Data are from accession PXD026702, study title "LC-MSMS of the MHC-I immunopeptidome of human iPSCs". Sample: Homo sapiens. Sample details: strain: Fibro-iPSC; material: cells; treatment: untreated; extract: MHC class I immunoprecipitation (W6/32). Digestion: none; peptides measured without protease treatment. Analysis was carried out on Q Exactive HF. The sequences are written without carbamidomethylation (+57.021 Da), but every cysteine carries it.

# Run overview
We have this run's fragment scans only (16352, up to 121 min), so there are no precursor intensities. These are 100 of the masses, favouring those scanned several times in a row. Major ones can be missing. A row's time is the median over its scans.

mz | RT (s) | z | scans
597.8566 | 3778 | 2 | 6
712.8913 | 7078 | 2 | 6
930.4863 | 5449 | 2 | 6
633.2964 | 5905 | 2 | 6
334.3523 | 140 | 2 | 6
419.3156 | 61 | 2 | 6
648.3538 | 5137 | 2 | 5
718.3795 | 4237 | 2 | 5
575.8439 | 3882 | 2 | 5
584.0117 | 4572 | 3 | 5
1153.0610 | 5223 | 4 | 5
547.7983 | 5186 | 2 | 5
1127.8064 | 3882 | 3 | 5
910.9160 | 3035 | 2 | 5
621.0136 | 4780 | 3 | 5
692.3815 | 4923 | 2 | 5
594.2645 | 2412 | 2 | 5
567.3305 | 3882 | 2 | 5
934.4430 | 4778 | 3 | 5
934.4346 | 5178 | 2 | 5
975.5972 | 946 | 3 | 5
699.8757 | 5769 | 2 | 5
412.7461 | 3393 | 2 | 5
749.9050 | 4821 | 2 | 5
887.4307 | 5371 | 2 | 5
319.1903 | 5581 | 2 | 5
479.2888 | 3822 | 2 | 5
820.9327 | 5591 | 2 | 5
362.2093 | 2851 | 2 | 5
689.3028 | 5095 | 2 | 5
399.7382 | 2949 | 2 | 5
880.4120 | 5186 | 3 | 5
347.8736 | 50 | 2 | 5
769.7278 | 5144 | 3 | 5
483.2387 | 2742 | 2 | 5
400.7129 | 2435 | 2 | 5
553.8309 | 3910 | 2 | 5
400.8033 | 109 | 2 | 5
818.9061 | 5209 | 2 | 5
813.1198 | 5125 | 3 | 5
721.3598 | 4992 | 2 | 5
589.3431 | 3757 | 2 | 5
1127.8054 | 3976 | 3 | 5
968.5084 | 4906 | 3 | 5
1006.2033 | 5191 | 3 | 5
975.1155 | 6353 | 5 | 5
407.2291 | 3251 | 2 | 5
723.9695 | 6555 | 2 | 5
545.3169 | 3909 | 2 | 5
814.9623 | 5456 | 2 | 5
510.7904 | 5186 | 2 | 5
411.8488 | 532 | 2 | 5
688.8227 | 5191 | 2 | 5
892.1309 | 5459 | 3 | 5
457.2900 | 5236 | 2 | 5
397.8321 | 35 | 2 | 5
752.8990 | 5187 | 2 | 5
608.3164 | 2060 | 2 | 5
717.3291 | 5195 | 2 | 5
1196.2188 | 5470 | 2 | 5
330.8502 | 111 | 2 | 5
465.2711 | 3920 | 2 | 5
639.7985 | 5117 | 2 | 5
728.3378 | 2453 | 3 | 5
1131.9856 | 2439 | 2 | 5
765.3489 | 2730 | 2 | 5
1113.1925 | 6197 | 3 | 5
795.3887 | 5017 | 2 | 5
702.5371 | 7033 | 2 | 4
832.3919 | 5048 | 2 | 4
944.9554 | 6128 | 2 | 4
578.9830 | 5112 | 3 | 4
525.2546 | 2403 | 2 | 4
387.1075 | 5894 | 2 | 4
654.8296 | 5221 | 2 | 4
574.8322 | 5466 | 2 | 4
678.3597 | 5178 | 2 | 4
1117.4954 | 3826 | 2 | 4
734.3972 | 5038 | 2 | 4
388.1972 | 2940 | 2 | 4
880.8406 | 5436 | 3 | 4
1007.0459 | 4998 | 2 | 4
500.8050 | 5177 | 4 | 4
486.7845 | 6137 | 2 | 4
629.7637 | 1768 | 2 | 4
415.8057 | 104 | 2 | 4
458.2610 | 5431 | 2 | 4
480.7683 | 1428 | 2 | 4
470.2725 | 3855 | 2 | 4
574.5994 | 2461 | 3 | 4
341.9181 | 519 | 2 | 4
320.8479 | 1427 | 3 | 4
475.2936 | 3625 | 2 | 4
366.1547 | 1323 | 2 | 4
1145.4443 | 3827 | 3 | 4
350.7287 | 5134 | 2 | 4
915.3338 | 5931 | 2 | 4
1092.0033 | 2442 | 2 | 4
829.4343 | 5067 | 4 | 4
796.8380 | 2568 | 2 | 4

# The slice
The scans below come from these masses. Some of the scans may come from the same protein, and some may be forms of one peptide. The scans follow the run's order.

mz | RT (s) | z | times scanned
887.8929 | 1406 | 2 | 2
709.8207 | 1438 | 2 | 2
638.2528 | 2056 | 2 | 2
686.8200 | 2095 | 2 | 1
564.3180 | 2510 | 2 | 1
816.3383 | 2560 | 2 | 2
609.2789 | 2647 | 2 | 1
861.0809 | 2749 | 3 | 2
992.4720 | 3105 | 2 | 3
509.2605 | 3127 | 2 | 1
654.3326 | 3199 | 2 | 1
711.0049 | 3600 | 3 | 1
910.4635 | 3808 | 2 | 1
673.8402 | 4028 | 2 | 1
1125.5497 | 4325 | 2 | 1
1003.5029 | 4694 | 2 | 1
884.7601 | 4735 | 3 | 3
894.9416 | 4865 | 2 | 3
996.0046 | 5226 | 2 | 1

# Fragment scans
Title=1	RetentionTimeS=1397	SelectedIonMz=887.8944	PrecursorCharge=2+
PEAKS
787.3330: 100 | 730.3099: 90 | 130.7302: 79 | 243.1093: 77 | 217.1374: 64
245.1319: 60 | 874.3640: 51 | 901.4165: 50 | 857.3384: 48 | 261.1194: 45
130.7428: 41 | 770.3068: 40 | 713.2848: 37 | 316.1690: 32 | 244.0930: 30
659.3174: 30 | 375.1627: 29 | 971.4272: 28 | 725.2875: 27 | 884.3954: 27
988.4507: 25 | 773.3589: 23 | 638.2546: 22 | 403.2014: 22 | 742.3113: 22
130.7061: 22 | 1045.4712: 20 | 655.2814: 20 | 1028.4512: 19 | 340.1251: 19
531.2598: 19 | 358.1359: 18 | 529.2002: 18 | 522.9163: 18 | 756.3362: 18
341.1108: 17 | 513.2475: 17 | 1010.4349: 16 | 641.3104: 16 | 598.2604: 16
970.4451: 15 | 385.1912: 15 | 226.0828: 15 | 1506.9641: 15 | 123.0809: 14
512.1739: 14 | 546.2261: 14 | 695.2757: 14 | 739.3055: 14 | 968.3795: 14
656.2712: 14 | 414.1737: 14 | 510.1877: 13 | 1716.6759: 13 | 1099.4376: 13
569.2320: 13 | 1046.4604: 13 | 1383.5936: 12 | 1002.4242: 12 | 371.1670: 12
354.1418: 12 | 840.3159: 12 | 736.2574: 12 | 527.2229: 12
What each peak is:
- 787.3330: y8
- 730.3099: y7
- 243.1093: y2-H2O
- 217.1374: a2
- 245.1319: b2
- 874.3640: y9
- 901.4165: b8
- 857.3384: y9-NH3
- 261.1194: y2
- 770.3068: y8-NH3
- 713.2848: y7-NH3
- 316.1690: b3
- 244.0930: y2-NH3
- 659.3174: b6
- 375.1627: y3
- 971.4272: b9-NH3
- 884.3954: b8-NH3
- 988.4507: b9
- 773.3589: b7
- 403.2014: b4
- 1045.4712: b10
- 1028.4512: b10-NH3
- 531.2598: b5
- 358.1359: y3-NH3
- 529.2002: y5-NH3
- 756.3362: b7-NH3
- 513.2475: b5-H2O
- 641.3104: b6-H2O
- 598.2604: PSGNNQ internal
- 970.4451: b9-H2O
- 385.1912: b4-H2O
- 546.2261: y5
- 414.1737: GNNQ internal
- 1099.4376: y11-NH3
- 1383.5936: b14-NH3
- 1002.4242: y10
- 371.1670: QQN internal
ID: MLASQQNQSGPSGNNQN, probability 99%
From: TAR DNA-binding protein 43 (TARDBP, Q13148)

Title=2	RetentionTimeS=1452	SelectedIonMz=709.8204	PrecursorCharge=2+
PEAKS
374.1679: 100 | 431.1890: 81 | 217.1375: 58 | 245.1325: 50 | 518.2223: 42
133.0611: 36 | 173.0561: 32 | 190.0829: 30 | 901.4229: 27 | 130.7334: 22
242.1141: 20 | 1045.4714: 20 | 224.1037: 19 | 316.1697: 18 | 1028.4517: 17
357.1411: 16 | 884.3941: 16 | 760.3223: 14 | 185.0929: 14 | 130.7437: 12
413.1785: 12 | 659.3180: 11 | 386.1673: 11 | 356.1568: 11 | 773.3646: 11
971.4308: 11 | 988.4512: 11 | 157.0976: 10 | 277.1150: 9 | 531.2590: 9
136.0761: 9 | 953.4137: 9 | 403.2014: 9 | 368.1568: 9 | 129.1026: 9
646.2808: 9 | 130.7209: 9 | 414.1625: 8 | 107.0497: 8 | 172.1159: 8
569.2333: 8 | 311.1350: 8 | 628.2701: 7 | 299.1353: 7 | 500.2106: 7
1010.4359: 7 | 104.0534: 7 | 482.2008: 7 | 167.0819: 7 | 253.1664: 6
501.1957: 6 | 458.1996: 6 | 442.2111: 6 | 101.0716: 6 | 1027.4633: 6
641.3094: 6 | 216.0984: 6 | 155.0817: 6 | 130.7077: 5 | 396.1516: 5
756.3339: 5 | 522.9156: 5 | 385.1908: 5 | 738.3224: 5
Relative to scan 1, this peptide measures about 356.15 Da lighter. The peaks in common include scan 1's b3, b4, b5, b6, b7, b8, b9 and b10. Shifted by that mass: that scan's y5 to 190.0829 (y2 here), y7 to 374.1679 (y4 here), y8 to 431.1890 (y5 here), y9 to 518.2223 (y6 here), y10 to 646.2808 (y7 here).
What each peak is:
- 374.1679: y4
- 431.1890: y5
- 217.1375: a2
- 245.1325: b2
- 518.2223: y6
- 133.0611: y1
- 173.0561: y2-NH3
- 190.0829: y2
- 901.4229: b8
- 242.1141: SGP internal
- 1045.4714: b10
- 224.1037: SGP-H2O internal
- 316.1697: b3
- 1028.4517: b10-NH3
- 357.1411: y4-NH3
- 884.3941: b8-NH3
- 760.3223: y8
- 185.0929: PS internal
- 413.1785: y5-H2O
- 659.3180: b6
- 356.1568: y4-H2O
- 773.3646: b7
- 971.4308: b9-NH3
- 988.4512: b9
- 157.0976: PS-CO internal
- 277.1150: y3
- 531.2590: b5
- 403.2014: b4
- 646.2808: y7
- 414.1625: y5-NH3
- 628.2701: y7-H2O
- 299.1353: GPSG internal
- 500.2106: y6-H2O
- 104.0534: Imm-M
- 167.0819: PS-H2O internal
- 501.1957: y6-NH3
- 458.1996: SQQN internal
- 101.0716: Imm-Q
- 1027.4633: b10-H2O
- 641.3094: b6-H2O
- 216.0984: SQ internal
- 155.0817: GP internal
- 756.3339: b7-NH3
- 385.1908: b4-H2O
ID: MLASQQNQSGPSGN, probability 99%
From: TAR DNA-binding protein 43 (TARDBP, Q13148)

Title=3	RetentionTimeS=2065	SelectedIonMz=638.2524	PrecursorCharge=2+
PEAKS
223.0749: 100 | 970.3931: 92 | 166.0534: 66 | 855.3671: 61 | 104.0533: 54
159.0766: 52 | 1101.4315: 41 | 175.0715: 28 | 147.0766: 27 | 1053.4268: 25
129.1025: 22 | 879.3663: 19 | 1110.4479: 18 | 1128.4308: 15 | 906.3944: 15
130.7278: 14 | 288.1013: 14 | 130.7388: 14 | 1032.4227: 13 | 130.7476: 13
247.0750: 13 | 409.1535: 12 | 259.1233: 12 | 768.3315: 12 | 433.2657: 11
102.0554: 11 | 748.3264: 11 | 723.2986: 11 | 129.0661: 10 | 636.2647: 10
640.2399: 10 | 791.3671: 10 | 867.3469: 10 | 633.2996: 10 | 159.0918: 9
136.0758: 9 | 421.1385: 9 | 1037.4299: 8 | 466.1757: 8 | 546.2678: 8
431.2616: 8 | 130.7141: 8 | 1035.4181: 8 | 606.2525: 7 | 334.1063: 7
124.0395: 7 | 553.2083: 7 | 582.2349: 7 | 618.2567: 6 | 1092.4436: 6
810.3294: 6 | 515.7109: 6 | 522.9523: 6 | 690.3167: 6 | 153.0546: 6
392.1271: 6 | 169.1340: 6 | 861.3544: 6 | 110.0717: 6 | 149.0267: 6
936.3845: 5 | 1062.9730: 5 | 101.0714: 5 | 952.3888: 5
What each peak is:
- 223.0749: y2
- 970.3931: y9
- 166.0534: y1
- 855.3671: y8
- 104.0533: Imm-M
- 159.0766: y2-CH4SO
- 1101.4315: y10
- 175.0715: b2
- 147.0766: a2
- 1053.4268: b10
- 1110.4479: b11
- 906.3944: y9-CH4SO
- 288.1013: b3-H2O
- 247.0750: MD internal
- 409.1535: y3
- 768.3315: y7
- 102.0554: y1-CH4SO
- 723.2986: b7
- 636.2647: b6
- 640.2399: y6
- 791.3671: y8-CH4SO
- 867.3469: b9
- 159.0918: Imm-W
- 421.1385: b4
- 1037.4299: y10-CH4SO
- 466.1757: y4
- 1035.4181: b10-H2O
- 606.2525: p-CH4SO²⁺
- 334.1063: SMD internal
- 553.2083: y5
- 618.2567: b6-H2O
- 1092.4436: b11-H2O
- 810.3294: b8
- 952.3888: y9-H2O
ID: SSMDSKSSGWGM(ox), probability 99%
From: TAR DNA-binding protein 43 (TARDBP, Q13148)

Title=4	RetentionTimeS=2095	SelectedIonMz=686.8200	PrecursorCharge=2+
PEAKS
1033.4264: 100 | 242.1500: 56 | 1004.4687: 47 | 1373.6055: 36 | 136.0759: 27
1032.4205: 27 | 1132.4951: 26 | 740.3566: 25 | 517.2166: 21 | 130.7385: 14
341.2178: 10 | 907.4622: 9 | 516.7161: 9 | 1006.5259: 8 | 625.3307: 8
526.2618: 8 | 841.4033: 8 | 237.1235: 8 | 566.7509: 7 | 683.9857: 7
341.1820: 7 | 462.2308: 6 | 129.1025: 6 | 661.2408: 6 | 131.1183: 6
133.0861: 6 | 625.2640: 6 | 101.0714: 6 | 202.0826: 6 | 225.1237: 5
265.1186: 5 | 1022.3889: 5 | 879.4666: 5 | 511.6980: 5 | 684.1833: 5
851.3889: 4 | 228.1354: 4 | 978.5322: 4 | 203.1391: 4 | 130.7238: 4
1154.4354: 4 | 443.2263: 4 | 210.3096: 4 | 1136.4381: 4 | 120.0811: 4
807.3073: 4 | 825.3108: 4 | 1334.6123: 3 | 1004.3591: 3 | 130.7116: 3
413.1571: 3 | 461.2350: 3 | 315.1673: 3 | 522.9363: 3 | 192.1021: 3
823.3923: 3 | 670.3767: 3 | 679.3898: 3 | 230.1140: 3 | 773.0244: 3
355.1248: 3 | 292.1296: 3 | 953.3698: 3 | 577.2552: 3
What each peak is:
- 242.1500: b2
- 1032.4205: y9
- 341.2178: b3
- 516.7161: y9²⁺
- 462.2308: y4
- 101.0714: Imm-Q
- 225.1237: b2-NH3
- 807.3073: y7
- 577.2552: y5
ID: IQVPQDDDARTD, probability 85%
From: Staphylococcal nuclease domain-containing protein 1 (SND1, Q7KZF4)

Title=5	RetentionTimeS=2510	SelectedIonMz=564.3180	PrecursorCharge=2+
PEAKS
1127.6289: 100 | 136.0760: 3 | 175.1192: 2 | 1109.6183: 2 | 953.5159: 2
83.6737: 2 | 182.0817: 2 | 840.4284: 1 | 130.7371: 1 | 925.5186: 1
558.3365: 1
What each peak is:
- 1127.6289: p
- 175.1192: y1
- 953.5159: b11
- 840.4284: b10
- 925.5186: y10-H2O
- 558.3365: y6
ID: (ac)-AASAARGAAALR, probability 90%
From: SRA stem-loop-interacting RNA-binding protein, mitochondrial (SLIRP, Q9GZT3)

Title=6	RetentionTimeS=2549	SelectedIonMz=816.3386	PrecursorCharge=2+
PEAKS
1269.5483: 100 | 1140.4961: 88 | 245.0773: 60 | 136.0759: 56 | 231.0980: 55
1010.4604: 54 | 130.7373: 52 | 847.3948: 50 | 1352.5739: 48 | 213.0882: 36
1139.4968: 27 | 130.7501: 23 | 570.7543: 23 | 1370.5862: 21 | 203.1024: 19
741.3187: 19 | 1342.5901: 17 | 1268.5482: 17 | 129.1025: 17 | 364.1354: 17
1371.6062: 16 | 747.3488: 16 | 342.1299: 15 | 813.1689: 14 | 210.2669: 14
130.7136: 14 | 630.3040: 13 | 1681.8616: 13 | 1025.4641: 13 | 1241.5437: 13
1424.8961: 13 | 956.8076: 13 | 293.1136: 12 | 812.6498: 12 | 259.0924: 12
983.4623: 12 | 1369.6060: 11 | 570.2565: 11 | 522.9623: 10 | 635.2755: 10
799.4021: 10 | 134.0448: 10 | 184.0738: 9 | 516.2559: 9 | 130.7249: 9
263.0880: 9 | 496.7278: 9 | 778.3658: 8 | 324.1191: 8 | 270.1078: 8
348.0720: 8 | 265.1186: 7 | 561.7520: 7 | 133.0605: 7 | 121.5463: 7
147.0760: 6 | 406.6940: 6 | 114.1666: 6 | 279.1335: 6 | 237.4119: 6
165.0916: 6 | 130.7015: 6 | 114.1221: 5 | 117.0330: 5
What each peak is:
- 245.0773: y2-H2O
- 136.0759: Imm-Y
- 1010.4604: b8
- 847.3948: b7
- 1352.5739: b11-NH3
- 1139.4968: b9
- 741.3187: b12-NH3²⁺
- 1268.5482: b10
- 364.1354: y3
- 1369.6060: b11
- 570.2565: b9²⁺
- 134.0448: y1
- 516.2559: b4
- 263.0880: y2
- 496.7278: b8-H2O²⁺
ID: RPFDETTYEETED, probability 99%
From: Serine palmitoyltransferase 2 (SPTLC2, O15270)

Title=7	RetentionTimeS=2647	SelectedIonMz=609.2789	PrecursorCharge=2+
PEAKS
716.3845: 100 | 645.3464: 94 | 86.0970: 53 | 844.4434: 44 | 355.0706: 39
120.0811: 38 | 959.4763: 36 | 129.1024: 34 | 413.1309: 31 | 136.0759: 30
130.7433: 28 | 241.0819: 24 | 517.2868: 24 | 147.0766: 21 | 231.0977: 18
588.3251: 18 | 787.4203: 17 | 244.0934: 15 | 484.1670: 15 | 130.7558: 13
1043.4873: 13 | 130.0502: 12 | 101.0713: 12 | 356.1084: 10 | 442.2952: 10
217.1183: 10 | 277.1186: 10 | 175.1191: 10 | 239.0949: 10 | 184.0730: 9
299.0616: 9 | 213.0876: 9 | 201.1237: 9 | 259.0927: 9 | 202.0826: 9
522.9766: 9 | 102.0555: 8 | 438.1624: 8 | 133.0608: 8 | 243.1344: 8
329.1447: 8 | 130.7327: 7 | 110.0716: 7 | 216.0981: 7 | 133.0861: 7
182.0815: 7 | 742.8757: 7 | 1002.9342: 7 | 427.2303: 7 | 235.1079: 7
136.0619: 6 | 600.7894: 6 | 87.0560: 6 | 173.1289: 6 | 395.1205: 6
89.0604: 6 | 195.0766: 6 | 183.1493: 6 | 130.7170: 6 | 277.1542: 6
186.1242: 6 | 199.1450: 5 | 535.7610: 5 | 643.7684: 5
What each peak is:
- 716.3845: y7
- 645.3464: y6
- 844.4434: y9
- 959.4763: y10
- 413.1309: b4-H2O
- 241.0819: b2-H2O
- 517.2868: y4
- 231.0977: a2
- 588.3251: y5
- 787.4203: y8
- 244.0934: DGA internal
- 484.1670: b5-H2O
- 356.1084: b3-H2O
- 175.1191: y1
- 259.0927: b2
- 102.0555: a1
ID: EEDGAAGAGWVR, probability 99%
From: Metal transporter CNNM3 (CNNM3, Q8NE01)

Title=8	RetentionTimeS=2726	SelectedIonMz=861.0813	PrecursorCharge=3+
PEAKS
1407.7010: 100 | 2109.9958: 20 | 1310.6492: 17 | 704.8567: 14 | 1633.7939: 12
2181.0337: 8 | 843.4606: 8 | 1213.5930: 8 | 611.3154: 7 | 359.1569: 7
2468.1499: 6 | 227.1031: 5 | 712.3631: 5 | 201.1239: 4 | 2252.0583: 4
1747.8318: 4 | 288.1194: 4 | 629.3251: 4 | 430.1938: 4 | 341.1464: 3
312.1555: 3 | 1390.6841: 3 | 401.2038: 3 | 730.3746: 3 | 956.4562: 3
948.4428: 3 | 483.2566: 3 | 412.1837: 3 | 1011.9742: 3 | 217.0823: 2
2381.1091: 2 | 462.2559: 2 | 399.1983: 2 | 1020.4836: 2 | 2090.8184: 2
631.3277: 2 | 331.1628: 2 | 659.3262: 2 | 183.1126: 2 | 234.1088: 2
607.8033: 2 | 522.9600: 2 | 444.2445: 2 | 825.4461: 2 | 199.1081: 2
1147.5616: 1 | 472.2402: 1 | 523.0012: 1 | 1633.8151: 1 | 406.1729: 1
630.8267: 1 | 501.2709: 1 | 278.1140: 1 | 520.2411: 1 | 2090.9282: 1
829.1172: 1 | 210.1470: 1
What each peak is:
- 1407.7010: y12
- 2109.9958: y18
- 1310.6492: y11
- 1633.7939: y14
- 2181.0337: y19
- 1213.5930: y10
- 359.1569: SEAA internal
- 2468.1499: y22
- 227.1031: PE internal
- 201.1239: b2
- 2252.0583: y20
- 1747.8318: y15
- 288.1194: SEA internal
- 341.1464: NPE internal
- 312.1555: b3-H2O
- 1390.6841: y12-NH3
- 401.2038: b4
- 948.4428: b9
- 217.0823: SE internal
- 2381.1091: y21
- 183.1126: b2-H2O
- 444.2445: a5
- 199.1081: PE-CO internal
- 472.2402: b5
- 406.1729: QYN internal
- 278.1140: YN internal
ID: ISEAAAQYNPEPPPPRTHYSNIE, probability 90%
From: Calpain small subunit 1 (CAPNS1, P04632)

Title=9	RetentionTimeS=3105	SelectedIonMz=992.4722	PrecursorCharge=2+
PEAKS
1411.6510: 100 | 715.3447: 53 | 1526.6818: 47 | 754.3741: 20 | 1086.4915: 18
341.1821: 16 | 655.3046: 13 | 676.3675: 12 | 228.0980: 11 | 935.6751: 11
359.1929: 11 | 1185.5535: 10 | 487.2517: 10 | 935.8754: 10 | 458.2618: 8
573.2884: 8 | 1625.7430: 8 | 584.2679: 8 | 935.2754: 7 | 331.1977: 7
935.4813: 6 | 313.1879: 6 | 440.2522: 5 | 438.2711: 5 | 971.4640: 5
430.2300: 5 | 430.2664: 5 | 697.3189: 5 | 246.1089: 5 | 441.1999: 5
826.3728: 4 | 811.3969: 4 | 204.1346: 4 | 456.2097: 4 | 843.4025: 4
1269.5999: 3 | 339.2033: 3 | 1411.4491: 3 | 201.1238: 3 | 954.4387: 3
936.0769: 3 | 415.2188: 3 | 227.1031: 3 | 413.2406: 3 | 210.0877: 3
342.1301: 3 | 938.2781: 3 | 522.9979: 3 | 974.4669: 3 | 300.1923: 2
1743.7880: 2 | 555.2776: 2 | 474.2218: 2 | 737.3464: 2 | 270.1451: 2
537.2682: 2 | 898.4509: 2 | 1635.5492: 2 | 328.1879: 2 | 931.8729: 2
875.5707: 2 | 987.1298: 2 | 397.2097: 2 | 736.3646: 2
What each peak is:
- 1411.6510: y13
- 715.3447: y7
- 1526.6818: y14
- 1086.4915: y10
- 341.1821: b4-H2O
- 228.0980: b3-H2O
- 359.1929: b4
- 1185.5535: y11
- 487.2517: y5
- 458.2618: b5
- 573.2884: b6
- 1625.7430: y15
- 331.1977: a4
- 440.2522: b5-H2O
- 971.4640: y9
- 430.2300: y4
- 430.2664: a5
- 697.3189: y13-H2O²⁺
- 246.1089: b3
- 441.1999: VDPE internal
- 826.3728: y8-NH3
- 204.1346: y2
- 843.4025: y8
- 1269.5999: b12
- 201.1238: SL internal
- 954.4387: y9-NH3
- 415.2188: SLVD internal
- 227.1031: PE internal
- 342.1301: DPE internal
- 300.1923: SLV internal
- 555.2776: b6-H2O
- 898.4509: b9
- 328.1879: LVD internal
ID: ASSLVDPEVDQQPMGPEGK, probability 99%
From: POZ-, AT hook-, and zinc finger-containing protein 1 (PATZ1, Q9HBE1)

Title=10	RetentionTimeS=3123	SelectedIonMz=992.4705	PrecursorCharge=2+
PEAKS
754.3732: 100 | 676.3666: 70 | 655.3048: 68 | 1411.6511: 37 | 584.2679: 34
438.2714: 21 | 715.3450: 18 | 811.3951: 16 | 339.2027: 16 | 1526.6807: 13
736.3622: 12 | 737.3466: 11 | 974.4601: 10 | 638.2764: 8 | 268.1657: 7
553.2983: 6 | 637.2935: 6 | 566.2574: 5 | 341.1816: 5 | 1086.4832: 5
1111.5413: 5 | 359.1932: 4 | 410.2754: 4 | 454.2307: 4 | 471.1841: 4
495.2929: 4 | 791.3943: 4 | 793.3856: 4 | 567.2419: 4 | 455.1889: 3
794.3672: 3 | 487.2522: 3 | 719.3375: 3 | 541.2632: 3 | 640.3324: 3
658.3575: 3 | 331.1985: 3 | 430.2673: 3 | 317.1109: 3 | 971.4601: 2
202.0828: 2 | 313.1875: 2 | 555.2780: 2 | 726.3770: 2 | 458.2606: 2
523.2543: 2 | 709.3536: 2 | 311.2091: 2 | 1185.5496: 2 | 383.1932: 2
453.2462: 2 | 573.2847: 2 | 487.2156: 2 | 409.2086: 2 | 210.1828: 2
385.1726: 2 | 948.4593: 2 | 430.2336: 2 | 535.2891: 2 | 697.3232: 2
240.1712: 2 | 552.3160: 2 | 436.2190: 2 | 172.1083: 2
Same precursor as scan 9 and at about the same time. Recurring here: scan 9's y4, y5, y7, y9, y10, y11, y13 and y14.
What each peak is:
- 1411.6511: y13
- 584.2679: y11-H2O²⁺
- 715.3450: y7
- 1526.6807: y14
- 341.1816: b4-H2O
- 1086.4832: y10
- 359.1932: b4
- 487.2522: y5
- 331.1985: a4
- 430.2673: a5
- 971.4601: y9
- 555.2780: b6-H2O
- 458.2606: b5
- 1185.5496: y11
- 573.2847: b6
- 430.2336: y4
- 697.3232: y7-H2O
ID: ASSLVDPEVDQQPMGPEGK, probability 99%
From: POZ-, AT hook-, and zinc finger-containing protein 1 (PATZ1, Q9HBE1)

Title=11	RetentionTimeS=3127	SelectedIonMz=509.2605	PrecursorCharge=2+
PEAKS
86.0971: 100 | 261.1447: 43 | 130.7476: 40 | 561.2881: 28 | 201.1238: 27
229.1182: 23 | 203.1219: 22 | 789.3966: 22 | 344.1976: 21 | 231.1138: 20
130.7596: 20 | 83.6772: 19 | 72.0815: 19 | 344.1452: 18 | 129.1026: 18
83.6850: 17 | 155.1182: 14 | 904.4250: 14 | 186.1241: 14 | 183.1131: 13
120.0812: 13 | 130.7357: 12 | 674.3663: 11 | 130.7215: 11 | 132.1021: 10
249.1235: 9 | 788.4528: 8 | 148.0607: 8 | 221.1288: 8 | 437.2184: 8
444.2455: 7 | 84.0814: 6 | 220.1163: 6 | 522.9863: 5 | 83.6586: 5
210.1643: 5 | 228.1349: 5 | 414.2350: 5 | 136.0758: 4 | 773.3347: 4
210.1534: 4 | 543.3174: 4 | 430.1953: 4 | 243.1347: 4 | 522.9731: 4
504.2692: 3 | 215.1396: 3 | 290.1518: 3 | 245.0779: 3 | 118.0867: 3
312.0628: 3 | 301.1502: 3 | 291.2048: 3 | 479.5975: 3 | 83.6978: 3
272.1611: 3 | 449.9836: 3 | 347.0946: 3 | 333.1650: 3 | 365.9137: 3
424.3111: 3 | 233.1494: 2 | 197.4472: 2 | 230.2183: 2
What each peak is:
- 86.0971: Imm-L/I
- 261.1447: y2
- 561.2881: y5
- 201.1238: a2
- 229.1182: b2
- 789.3966: y7
- 344.1452: b3
- 904.4250: y8
- 186.1241: GK internal
- 674.3663: y6
- 132.1021: y1
- 84.0814: Imm-K-NH3
- 414.2350: DLGK internal
- 430.1953: GKDE internal
- 243.1347: y2-H2O
- 504.2692: y4
- 245.0779: DE internal
- 301.1502: GKD internal
ID: LDDLGKDEL, probability 99%
From: Protein disulfide-isomerase A6 (PDIA6, Q15084)

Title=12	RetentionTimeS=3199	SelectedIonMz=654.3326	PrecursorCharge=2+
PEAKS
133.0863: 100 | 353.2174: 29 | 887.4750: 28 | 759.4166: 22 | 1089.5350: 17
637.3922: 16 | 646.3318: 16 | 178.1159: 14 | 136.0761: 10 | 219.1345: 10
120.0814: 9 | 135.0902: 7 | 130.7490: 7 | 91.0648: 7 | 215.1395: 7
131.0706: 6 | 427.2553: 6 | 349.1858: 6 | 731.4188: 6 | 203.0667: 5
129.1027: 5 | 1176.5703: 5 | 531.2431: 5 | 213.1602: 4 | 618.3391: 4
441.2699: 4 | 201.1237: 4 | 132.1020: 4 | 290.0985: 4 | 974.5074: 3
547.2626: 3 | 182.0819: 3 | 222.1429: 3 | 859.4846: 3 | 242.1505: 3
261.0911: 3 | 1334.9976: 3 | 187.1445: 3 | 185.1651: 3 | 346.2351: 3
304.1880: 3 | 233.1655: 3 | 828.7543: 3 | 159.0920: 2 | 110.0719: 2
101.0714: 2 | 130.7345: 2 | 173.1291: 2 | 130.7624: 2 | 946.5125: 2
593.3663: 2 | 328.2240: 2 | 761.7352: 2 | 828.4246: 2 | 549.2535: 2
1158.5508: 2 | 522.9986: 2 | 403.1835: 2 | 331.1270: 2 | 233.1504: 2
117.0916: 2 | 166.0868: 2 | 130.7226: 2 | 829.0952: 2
What each peak is:
- 887.4750: b7
- 759.4166: b6
- 1089.5350: b9
- 646.3318: b5
- 219.1345: y2
- 120.0814: Imm-F
- 731.4188: a6
- 1176.5703: b10
- 531.2431: y5-H2O
- 618.3391: a5
- 201.1237: y2-H2O
- 132.1020: y1
- 290.0985: SDS internal
- 974.5074: b8
- 547.2626: b4
- 859.4846: a7
- 101.0714: Imm-Q
- 946.5125: a8
- 549.2535: y5
- 1158.5508: b10-H2O
- 403.1835: y4-H2O
- 331.1270: QSD internal
ID: FNREVIQSDSL, probability 99%
From: Protein disulfide-isomerase A6 (PDIA6, Q15084)

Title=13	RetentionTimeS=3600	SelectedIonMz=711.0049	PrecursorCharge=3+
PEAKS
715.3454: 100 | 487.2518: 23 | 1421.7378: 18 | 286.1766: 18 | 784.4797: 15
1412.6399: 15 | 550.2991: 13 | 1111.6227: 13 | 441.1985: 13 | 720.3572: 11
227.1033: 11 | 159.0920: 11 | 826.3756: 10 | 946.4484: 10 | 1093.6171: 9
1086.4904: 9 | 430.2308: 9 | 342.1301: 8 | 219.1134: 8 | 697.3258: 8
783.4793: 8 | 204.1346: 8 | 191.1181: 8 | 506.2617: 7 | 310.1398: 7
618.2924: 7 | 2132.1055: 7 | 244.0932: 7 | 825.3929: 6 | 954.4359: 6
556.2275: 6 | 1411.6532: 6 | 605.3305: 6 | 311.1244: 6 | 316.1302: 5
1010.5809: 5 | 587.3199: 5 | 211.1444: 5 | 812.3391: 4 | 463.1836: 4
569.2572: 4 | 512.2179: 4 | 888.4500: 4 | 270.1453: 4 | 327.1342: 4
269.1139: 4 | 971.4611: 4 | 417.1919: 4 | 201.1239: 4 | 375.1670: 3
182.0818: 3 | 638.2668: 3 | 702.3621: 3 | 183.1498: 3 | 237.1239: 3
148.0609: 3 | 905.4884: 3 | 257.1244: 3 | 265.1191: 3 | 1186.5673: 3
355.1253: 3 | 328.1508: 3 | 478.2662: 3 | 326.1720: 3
Against scan 9, this peptide measures about 147.06 Da heavier. Shared peaks include scan 9's y2, y4, y5, y7, y9, y10 and y13. Moved by the same mass: that scan's b4 to 506.2617 (b5 here), b5 to 605.3305 (b6 here), b6 to 720.3572 (b7 here).
What each peak is:
- 715.3454: y7
- 487.2518: y5
- 441.1985: VDPE internal
- 720.3572: b7
- 227.1033: PE internal
- 826.3756: y8-NH3
- 946.4484: b9
- 1086.4904: y10
- 430.2308: y4
- 342.1301: DPE internal
- 219.1134: b2
- 204.1346: y2
- 191.1181: a2
- 506.2617: b5
- 618.2924: y6
- 244.0932: DQ internal
- 825.3929: y8-H2O
- 954.4359: y9-NH3
- 1411.6532: y13
- 605.3305: b6
- 587.3199: b6-H2O
- 569.2572: PEVDQ internal
- 512.2179: PMGPE internal
- 971.4611: y9
- 201.1239: SL internal
- 375.1670: b4-H2O
- 257.1244: QQ internal
- 478.2662: a5
- 326.1720: PEV internal
ID: FASSLVDPEVDQQPMGPEGK, probability 99%
From: POZ-, AT hook-, and zinc finger-containing protein 1 (PATZ1, Q9HBE1)

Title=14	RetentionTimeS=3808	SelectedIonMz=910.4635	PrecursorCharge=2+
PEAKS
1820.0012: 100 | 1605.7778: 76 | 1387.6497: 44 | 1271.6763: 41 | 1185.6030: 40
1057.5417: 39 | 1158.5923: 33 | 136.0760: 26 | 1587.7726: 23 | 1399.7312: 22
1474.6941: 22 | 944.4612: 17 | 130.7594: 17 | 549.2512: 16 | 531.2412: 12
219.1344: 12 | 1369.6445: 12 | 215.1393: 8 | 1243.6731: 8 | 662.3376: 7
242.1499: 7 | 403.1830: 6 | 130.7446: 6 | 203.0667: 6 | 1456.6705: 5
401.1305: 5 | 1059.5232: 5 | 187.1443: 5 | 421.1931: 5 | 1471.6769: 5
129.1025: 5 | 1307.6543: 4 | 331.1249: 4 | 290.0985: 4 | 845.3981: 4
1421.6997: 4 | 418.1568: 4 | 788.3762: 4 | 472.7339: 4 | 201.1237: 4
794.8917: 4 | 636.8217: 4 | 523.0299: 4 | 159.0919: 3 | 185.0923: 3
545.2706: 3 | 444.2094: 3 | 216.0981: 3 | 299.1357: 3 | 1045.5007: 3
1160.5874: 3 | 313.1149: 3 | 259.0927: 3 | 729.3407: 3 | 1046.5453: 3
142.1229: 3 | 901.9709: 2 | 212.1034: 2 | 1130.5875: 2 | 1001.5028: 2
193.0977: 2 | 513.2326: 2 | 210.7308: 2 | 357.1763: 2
Against scan 12, the neutral mass is about 512.26 Da heavier. The peaks in common include that scan's y2 and y5. Shifted by that mass: scan 12's b4 to 1059.5232 (b9 here), b5 to 1158.5923 (b10 here), b6 to 1271.6763 (b11 here), b7 to 1399.7312 (b12 here).
What each peak is:
- 1605.7778: y14
- 1271.6763: b11
- 1158.5923: b10
- 1587.7726: y14-H2O
- 1399.7312: b12
- 549.2512: y5
- 531.2412: y5-H2O
- 219.1344: y2
- 215.1393: b2
- 1243.6731: a11
- 662.3376: y6
- 242.1499: IQ internal
- 403.1830: y4-H2O
- 203.0667: SD internal
- 1059.5232: b9
- 187.1443: a2
- 421.1931: y4
- 1307.6543: y11
- 331.1249: QSD internal
- 290.0985: SDS internal
- 845.3981: y15-NH3²⁺
- 1421.6997: y12
- 418.1568: QSDS internal
- 201.1237: y2-H2O
- 794.8917: y14-NH3²⁺
- 185.0923: PS internal
- 444.2094: IQSD internal
- 216.0981: QS internal
- 299.1357: PSN internal
- 1160.5874: y10
- 313.1149: QSD-H2O internal
- 1046.5453: y9
- 1130.5875: a10
ID: LTPSNFNREVIQSDSL, probability 99%
From: Protein disulfide-isomerase A6 (PDIA6, Q15084)

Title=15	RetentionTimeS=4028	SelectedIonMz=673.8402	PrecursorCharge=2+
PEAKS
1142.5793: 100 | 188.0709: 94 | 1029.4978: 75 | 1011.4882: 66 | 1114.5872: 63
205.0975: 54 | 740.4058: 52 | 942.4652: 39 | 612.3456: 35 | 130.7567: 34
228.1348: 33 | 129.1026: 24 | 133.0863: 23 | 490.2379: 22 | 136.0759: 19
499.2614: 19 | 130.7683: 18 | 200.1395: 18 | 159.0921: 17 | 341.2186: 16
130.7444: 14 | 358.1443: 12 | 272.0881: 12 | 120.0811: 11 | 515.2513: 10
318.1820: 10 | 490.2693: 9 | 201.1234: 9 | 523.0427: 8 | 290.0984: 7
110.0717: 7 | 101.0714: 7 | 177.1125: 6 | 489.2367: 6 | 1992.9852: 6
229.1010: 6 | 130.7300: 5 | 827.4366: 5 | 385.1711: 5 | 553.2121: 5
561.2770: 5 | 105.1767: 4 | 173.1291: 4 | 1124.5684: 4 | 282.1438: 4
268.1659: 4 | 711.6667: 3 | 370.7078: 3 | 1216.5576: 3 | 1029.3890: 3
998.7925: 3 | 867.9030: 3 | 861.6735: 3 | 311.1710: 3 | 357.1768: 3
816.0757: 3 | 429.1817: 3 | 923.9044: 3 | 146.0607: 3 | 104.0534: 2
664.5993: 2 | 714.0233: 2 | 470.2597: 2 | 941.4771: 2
What each peak is:
- 1142.5793: b10
- 1029.4978: b9
- 1011.4882: b9-H2O
- 1114.5872: a10
- 205.0975: y1
- 740.4058: b6
- 942.4652: b8
- 612.3456: b5
- 499.2614: b4
- 159.0921: Imm-W
- 341.2186: VIQ internal
- 272.0881: SDS-H2O internal
- 515.2513: b9²⁺
- 318.1820: y2
- 201.1234: SL internal
- 290.0984: SDS internal
- 101.0714: Imm-Q
- 827.4366: b7
- 173.1291: SL-CO internal
- 1124.5684: b10-H2O
- 370.7078: b6²⁺
- 470.2597: EVIQ internal
ID: NREVIQSDSLW, probability 99%
From: Protein disulfide-isomerase A6 (PDIA6, Q15084)

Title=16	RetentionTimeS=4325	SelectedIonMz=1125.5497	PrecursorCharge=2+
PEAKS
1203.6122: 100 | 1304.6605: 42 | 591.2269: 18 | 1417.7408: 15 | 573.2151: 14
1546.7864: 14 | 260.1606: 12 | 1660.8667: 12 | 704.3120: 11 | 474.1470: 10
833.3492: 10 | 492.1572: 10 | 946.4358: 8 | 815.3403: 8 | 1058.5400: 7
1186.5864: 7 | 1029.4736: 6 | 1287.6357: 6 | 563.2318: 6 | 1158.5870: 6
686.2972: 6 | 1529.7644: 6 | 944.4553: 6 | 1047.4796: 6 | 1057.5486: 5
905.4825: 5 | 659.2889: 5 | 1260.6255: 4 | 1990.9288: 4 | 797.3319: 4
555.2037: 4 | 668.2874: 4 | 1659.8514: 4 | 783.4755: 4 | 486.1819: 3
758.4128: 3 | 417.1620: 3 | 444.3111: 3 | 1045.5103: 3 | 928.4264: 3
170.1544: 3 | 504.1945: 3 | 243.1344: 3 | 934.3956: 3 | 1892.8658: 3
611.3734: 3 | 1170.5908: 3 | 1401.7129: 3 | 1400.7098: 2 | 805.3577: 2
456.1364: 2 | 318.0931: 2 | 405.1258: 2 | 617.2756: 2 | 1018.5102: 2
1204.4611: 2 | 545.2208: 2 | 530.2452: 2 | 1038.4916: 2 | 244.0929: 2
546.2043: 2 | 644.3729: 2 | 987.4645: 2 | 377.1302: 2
What each peak is:
- 1203.6122: y10
- 1304.6605: y11
- 591.2269: b6
- 1417.7408: y12
- 573.2151: b6-H2O
- 1546.7864: y13
- 260.1606: y2
- 704.3120: b7
- 474.1470: b5-H2O
- 833.3492: b8
- 492.1572: b5
- 946.4358: b9
- 815.3403: b8-H2O
- 1186.5864: y10-NH3
- 1029.4736: b10-H2O
- 1287.6357: y11-NH3
- 563.2318: a6
- 686.2972: b7-H2O
- 1529.7644: y13-NH3
- 1047.4796: b10
- 905.4825: y7
- 1990.9288: b18
- 758.4128: y6
- 417.1620: SDDV internal
- 928.4264: b9-H2O
- 243.1344: y2-NH3
- 1401.7129: y12-NH3 isotope
- 1400.7098: y12-NH3
- 805.3577: a8
- 318.0931: SDD internal
- 405.1258: SSDD internal
- 244.0929: b3-H2O
- 644.3729: y5
- 987.4645: b18-NH3²⁺
- 377.1302: b4
ID: SSSDDVIELTPSNFNREVIQ, probability 99%
From: Protein disulfide-isomerase A6 (PDIA6, Q15084)

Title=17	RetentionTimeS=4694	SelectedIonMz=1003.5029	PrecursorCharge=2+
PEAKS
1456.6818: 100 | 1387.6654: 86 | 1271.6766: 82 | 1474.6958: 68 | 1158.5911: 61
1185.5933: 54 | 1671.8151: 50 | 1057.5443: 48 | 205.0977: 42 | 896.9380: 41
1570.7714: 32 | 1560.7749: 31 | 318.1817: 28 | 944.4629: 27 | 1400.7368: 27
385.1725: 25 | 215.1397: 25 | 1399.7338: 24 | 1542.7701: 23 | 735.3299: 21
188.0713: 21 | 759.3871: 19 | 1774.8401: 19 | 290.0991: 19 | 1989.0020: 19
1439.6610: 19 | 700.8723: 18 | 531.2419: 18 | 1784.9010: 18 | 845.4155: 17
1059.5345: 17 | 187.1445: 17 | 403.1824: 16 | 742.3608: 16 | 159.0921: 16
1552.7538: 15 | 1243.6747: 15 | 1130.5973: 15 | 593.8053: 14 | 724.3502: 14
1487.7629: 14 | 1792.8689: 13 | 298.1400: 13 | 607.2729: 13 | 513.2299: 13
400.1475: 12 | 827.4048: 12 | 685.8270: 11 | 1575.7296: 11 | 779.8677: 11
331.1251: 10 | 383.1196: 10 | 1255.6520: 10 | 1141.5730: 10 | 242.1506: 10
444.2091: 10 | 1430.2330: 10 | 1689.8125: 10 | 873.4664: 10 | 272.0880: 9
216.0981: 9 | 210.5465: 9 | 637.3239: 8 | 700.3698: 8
Compared with scan 14, the neutral mass is about 186.08 Da heavier. Recurring here: scan 14's b2, b10, b11 and b12. Shifted by that mass: scan 14's y4 to 607.2729 (y5 here), y5 to 735.3299 (y6 here).
What each peak is:
- 1271.6766: b11
- 1158.5911: b10
- 205.0977: y1
- 318.1817: y2
- 1400.7368: b12 isotope
- 215.1397: b2
- 1399.7338: b12
- 735.3299: y6
- 1774.8401: y15-NH3
- 290.0991: SDS internal
- 187.1445: a2
- 403.1824: SDSL internal
- 159.0921: Imm-W
- 1243.6747: a11
- 1130.5973: a10
- 607.2729: y5
- 331.1251: QSD internal
- 1141.5730: b10-NH3
- 444.2091: IQSD internal
- 272.0880: SDS-H2O internal
- 700.3698: b12²⁺
ID: LTPSNFNREVIQSDSLW, probability 90%
From: Protein disulfide-isomerase A6 (PDIA6, Q15084)

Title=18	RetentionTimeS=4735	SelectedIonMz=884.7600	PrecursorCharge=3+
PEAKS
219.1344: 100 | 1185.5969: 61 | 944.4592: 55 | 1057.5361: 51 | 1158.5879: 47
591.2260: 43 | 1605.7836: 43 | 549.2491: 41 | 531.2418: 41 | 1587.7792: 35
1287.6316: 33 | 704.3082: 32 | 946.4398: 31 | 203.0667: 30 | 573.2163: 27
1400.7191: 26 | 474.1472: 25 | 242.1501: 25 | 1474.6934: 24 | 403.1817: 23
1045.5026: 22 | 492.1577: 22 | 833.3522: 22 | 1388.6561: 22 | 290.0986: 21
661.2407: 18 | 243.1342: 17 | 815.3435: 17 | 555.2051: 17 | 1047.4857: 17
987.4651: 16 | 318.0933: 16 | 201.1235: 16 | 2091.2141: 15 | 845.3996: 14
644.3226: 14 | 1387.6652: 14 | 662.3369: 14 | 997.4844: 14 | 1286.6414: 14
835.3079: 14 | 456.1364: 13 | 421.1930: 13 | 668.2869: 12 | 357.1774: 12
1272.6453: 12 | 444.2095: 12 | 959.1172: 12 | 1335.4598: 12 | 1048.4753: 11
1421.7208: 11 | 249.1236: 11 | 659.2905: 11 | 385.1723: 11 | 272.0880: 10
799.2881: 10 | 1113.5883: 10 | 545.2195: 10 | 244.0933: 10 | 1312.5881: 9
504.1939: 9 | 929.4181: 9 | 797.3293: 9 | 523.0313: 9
Relative to scan 16, the neutral mass is about 402.17 Da heavier. Recurring here: scan 16's b5, b6, b7, b8, b9 and b10. Moved by the same mass: scan 16's y2 to 662.3369 (y6 here), y10 to 1605.7836 (y14 here).
What each peak is:
- 219.1344: y2
- 591.2260: b6
- 1605.7836: y14
- 549.2491: y5
- 531.2418: y5-H2O
- 1587.7792: y14-H2O
- 704.3082: b7
- 946.4398: b9
- 203.0667: SD internal
- 573.2163: b6-H2O
- 474.1472: b5-H2O
- 242.1501: IQ internal
- 403.1817: y4-H2O
- 492.1577: b5
- 833.3522: b8
- 290.0986: SSD internal
- 243.1342: IE internal
- 815.3435: b8-H2O
- 1047.4857: b10
- 987.4651: b18-NH3²⁺
- 318.0933: SDD internal
- 201.1235: y2-H2O
- 644.3226: y6-H2O
- 662.3369: y6
- 421.1930: y4
- 444.2095: IQSD internal
- 272.0880: SSD-H2O internal
- 244.0933: b3-H2O
ID: SSSDDVIELTPSNFNREVIQSDSL, probability 90%
From: Protein disulfide-isomerase A6 (PDIA6, Q15084)

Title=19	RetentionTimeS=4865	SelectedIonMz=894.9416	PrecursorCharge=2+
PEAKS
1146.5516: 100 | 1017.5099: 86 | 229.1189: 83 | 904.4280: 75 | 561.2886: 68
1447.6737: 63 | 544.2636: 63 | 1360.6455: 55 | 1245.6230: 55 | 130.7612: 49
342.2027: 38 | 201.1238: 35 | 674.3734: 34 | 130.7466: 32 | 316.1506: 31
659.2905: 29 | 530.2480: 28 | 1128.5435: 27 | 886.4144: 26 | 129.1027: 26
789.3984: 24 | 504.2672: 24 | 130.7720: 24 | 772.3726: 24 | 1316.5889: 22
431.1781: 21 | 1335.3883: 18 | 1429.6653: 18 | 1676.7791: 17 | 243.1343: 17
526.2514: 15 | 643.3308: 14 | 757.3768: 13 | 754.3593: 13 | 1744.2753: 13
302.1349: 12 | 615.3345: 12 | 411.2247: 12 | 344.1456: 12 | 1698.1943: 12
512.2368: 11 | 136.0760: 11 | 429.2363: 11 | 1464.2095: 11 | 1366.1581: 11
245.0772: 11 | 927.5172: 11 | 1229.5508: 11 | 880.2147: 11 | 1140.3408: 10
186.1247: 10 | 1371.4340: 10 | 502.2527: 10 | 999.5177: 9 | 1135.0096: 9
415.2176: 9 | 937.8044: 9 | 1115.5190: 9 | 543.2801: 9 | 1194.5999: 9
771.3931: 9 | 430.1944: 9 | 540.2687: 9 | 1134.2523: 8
Against scan 11, the neutral mass is about 771.36 Da heavier. Recurring here: scan 11's b2, y4, y5, y6, y7 and y8. Shifted by that mass: that scan's b3 to 1115.5190 (b10 here).
What each peak is:
- 1146.5516: y10
- 1017.5099: y9
- 229.1189: b2
- 904.4280: y8
- 561.2886: y5
- 1447.6737: y13
- 544.2636: b5
- 1360.6455: y12
- 1245.6230: y11
- 342.2027: b3
- 201.1238: a2
- 674.3734: y6
- 316.1506: DLS internal
- 1128.5435: y10-H2O
- 789.3984: y7
- 504.2672: y4
- 772.3726: b7
- 431.1781: DLSD internal
- 1429.6653: y13-H2O
- 243.1343: y2-H2O
- 526.2514: b5-H2O
- 643.3308: b6
- 754.3593: b7-H2O
- 302.1349: SDV internal
- 615.3345: a6
- 411.2247: b4-H2O
- 344.1456: DVE internal
- 429.2363: b4
- 245.0772: DE internal
- 186.1247: GK internal
- 415.2176: LSDV internal
- 1115.5190: b10
- 543.2801: y5-H2O
- 771.3931: y7-H2O
- 430.1944: GKDE internal
ID: IDLSDVELDDLGKDEL, probability 99%
From: Protein disulfide-isomerase A6 (PDIA6, Q15084)

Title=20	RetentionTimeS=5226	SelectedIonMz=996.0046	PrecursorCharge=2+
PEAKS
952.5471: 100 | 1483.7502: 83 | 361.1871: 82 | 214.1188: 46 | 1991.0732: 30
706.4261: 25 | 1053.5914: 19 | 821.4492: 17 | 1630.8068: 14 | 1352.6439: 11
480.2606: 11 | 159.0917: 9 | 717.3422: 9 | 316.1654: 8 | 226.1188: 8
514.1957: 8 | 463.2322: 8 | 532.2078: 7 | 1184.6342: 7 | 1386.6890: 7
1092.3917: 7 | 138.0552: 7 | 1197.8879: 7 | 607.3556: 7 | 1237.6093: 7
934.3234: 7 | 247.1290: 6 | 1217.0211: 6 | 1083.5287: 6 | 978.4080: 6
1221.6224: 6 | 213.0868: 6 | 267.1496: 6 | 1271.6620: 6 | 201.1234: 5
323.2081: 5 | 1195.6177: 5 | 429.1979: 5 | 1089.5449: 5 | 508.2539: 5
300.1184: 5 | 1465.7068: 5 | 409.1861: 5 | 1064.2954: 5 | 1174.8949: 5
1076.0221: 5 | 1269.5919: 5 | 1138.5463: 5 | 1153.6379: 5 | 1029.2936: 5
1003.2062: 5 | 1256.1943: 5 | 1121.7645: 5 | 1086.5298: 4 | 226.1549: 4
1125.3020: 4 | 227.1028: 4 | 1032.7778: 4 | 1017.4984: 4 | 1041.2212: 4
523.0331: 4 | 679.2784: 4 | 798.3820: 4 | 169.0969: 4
What each peak is:
- 952.5471: y9
- 1483.7502: y14
- 361.1871: b3
- 214.1188: b2
- 1053.5914: y10
- 1630.8068: y15
- 480.2606: a4
- 532.2078: PDSMT internal
- 1184.6342: y11
- 1386.6890: y13
- 607.3556: PPKGNL internal
- 247.1290: y2
- 213.0868: PD internal
- 1271.6620: y12
- 323.2081: PPK internal
- 508.2539: b4
- 300.1184: PDS internal
- 409.1861: NFF internal
- 226.1549: PK internal
ID: VNFFPDSMTPPKGNLVDL, probability 99%
From: Muskelin (MKLN1, Q9UL63)

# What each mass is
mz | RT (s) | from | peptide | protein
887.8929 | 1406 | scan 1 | MLASQQNQSGPSGNNQN | TARDBP
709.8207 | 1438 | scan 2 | MLASQQNQSGPSGN | TARDBP
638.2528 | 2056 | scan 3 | SSMDSKSSGWGM(ox) | TARDBP
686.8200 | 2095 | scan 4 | IQVPQDDDARTD | SND1
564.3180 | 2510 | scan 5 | (ac)-AASAARGAAALR | SLIRP
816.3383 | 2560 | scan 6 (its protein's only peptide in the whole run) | RPFDETTYEETED | SPTLC2 (rests on one peptide)
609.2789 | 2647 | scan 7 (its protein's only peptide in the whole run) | EEDGAAGAGWVR | CNNM3 (rests on one peptide)
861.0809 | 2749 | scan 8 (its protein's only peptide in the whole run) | ISEAAAQYNPEPPPPRTHYSNIE | CAPNS1 (rests on one peptide)
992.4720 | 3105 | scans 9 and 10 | ASSLVDPEVDQQPMGPEGK | PATZ1
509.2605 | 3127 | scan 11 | LDDLGKDEL | PDIA6
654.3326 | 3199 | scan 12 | FNREVIQSDSL | PDIA6
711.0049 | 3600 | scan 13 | FASSLVDPEVDQQPMGPEGK | PATZ1
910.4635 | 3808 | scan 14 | LTPSNFNREVIQSDSL | PDIA6
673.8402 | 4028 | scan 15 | NREVIQSDSLW | PDIA6
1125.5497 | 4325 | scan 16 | SSSDDVIELTPSNFNREVIQ | PDIA6
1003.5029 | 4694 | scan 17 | LTPSNFNREVIQSDSLW | PDIA6
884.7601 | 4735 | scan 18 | SSSDDVIELTPSNFNREVIQSDSL | PDIA6
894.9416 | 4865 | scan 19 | IDLSDVELDDLGKDEL | PDIA6
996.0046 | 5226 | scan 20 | VNFFPDSMTPPKGNLVDL | MKLN1

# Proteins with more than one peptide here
- Scans 1, 2 and 3: 3 peptides of TAR DNA-binding protein 43 (TARDBP, Q13148). These scans cover residues 339-355 and 403-414 of its 414 residues.
- Scans 9, 10 and 13: 2 peptides of POZ-, AT hook-, and zinc finger-containing protein 1 (PATZ1, Q9HBE1). These scans cover residues 668-687 of its 687 residues.
- Scans 11, 12, 14, 15, 16, 17, 18 and 19: 8 peptides of Protein disulfide-isomerase A6 (PDIA6, Q15084). These scans cover residues 22-46 and 425-440 of its 440 residues.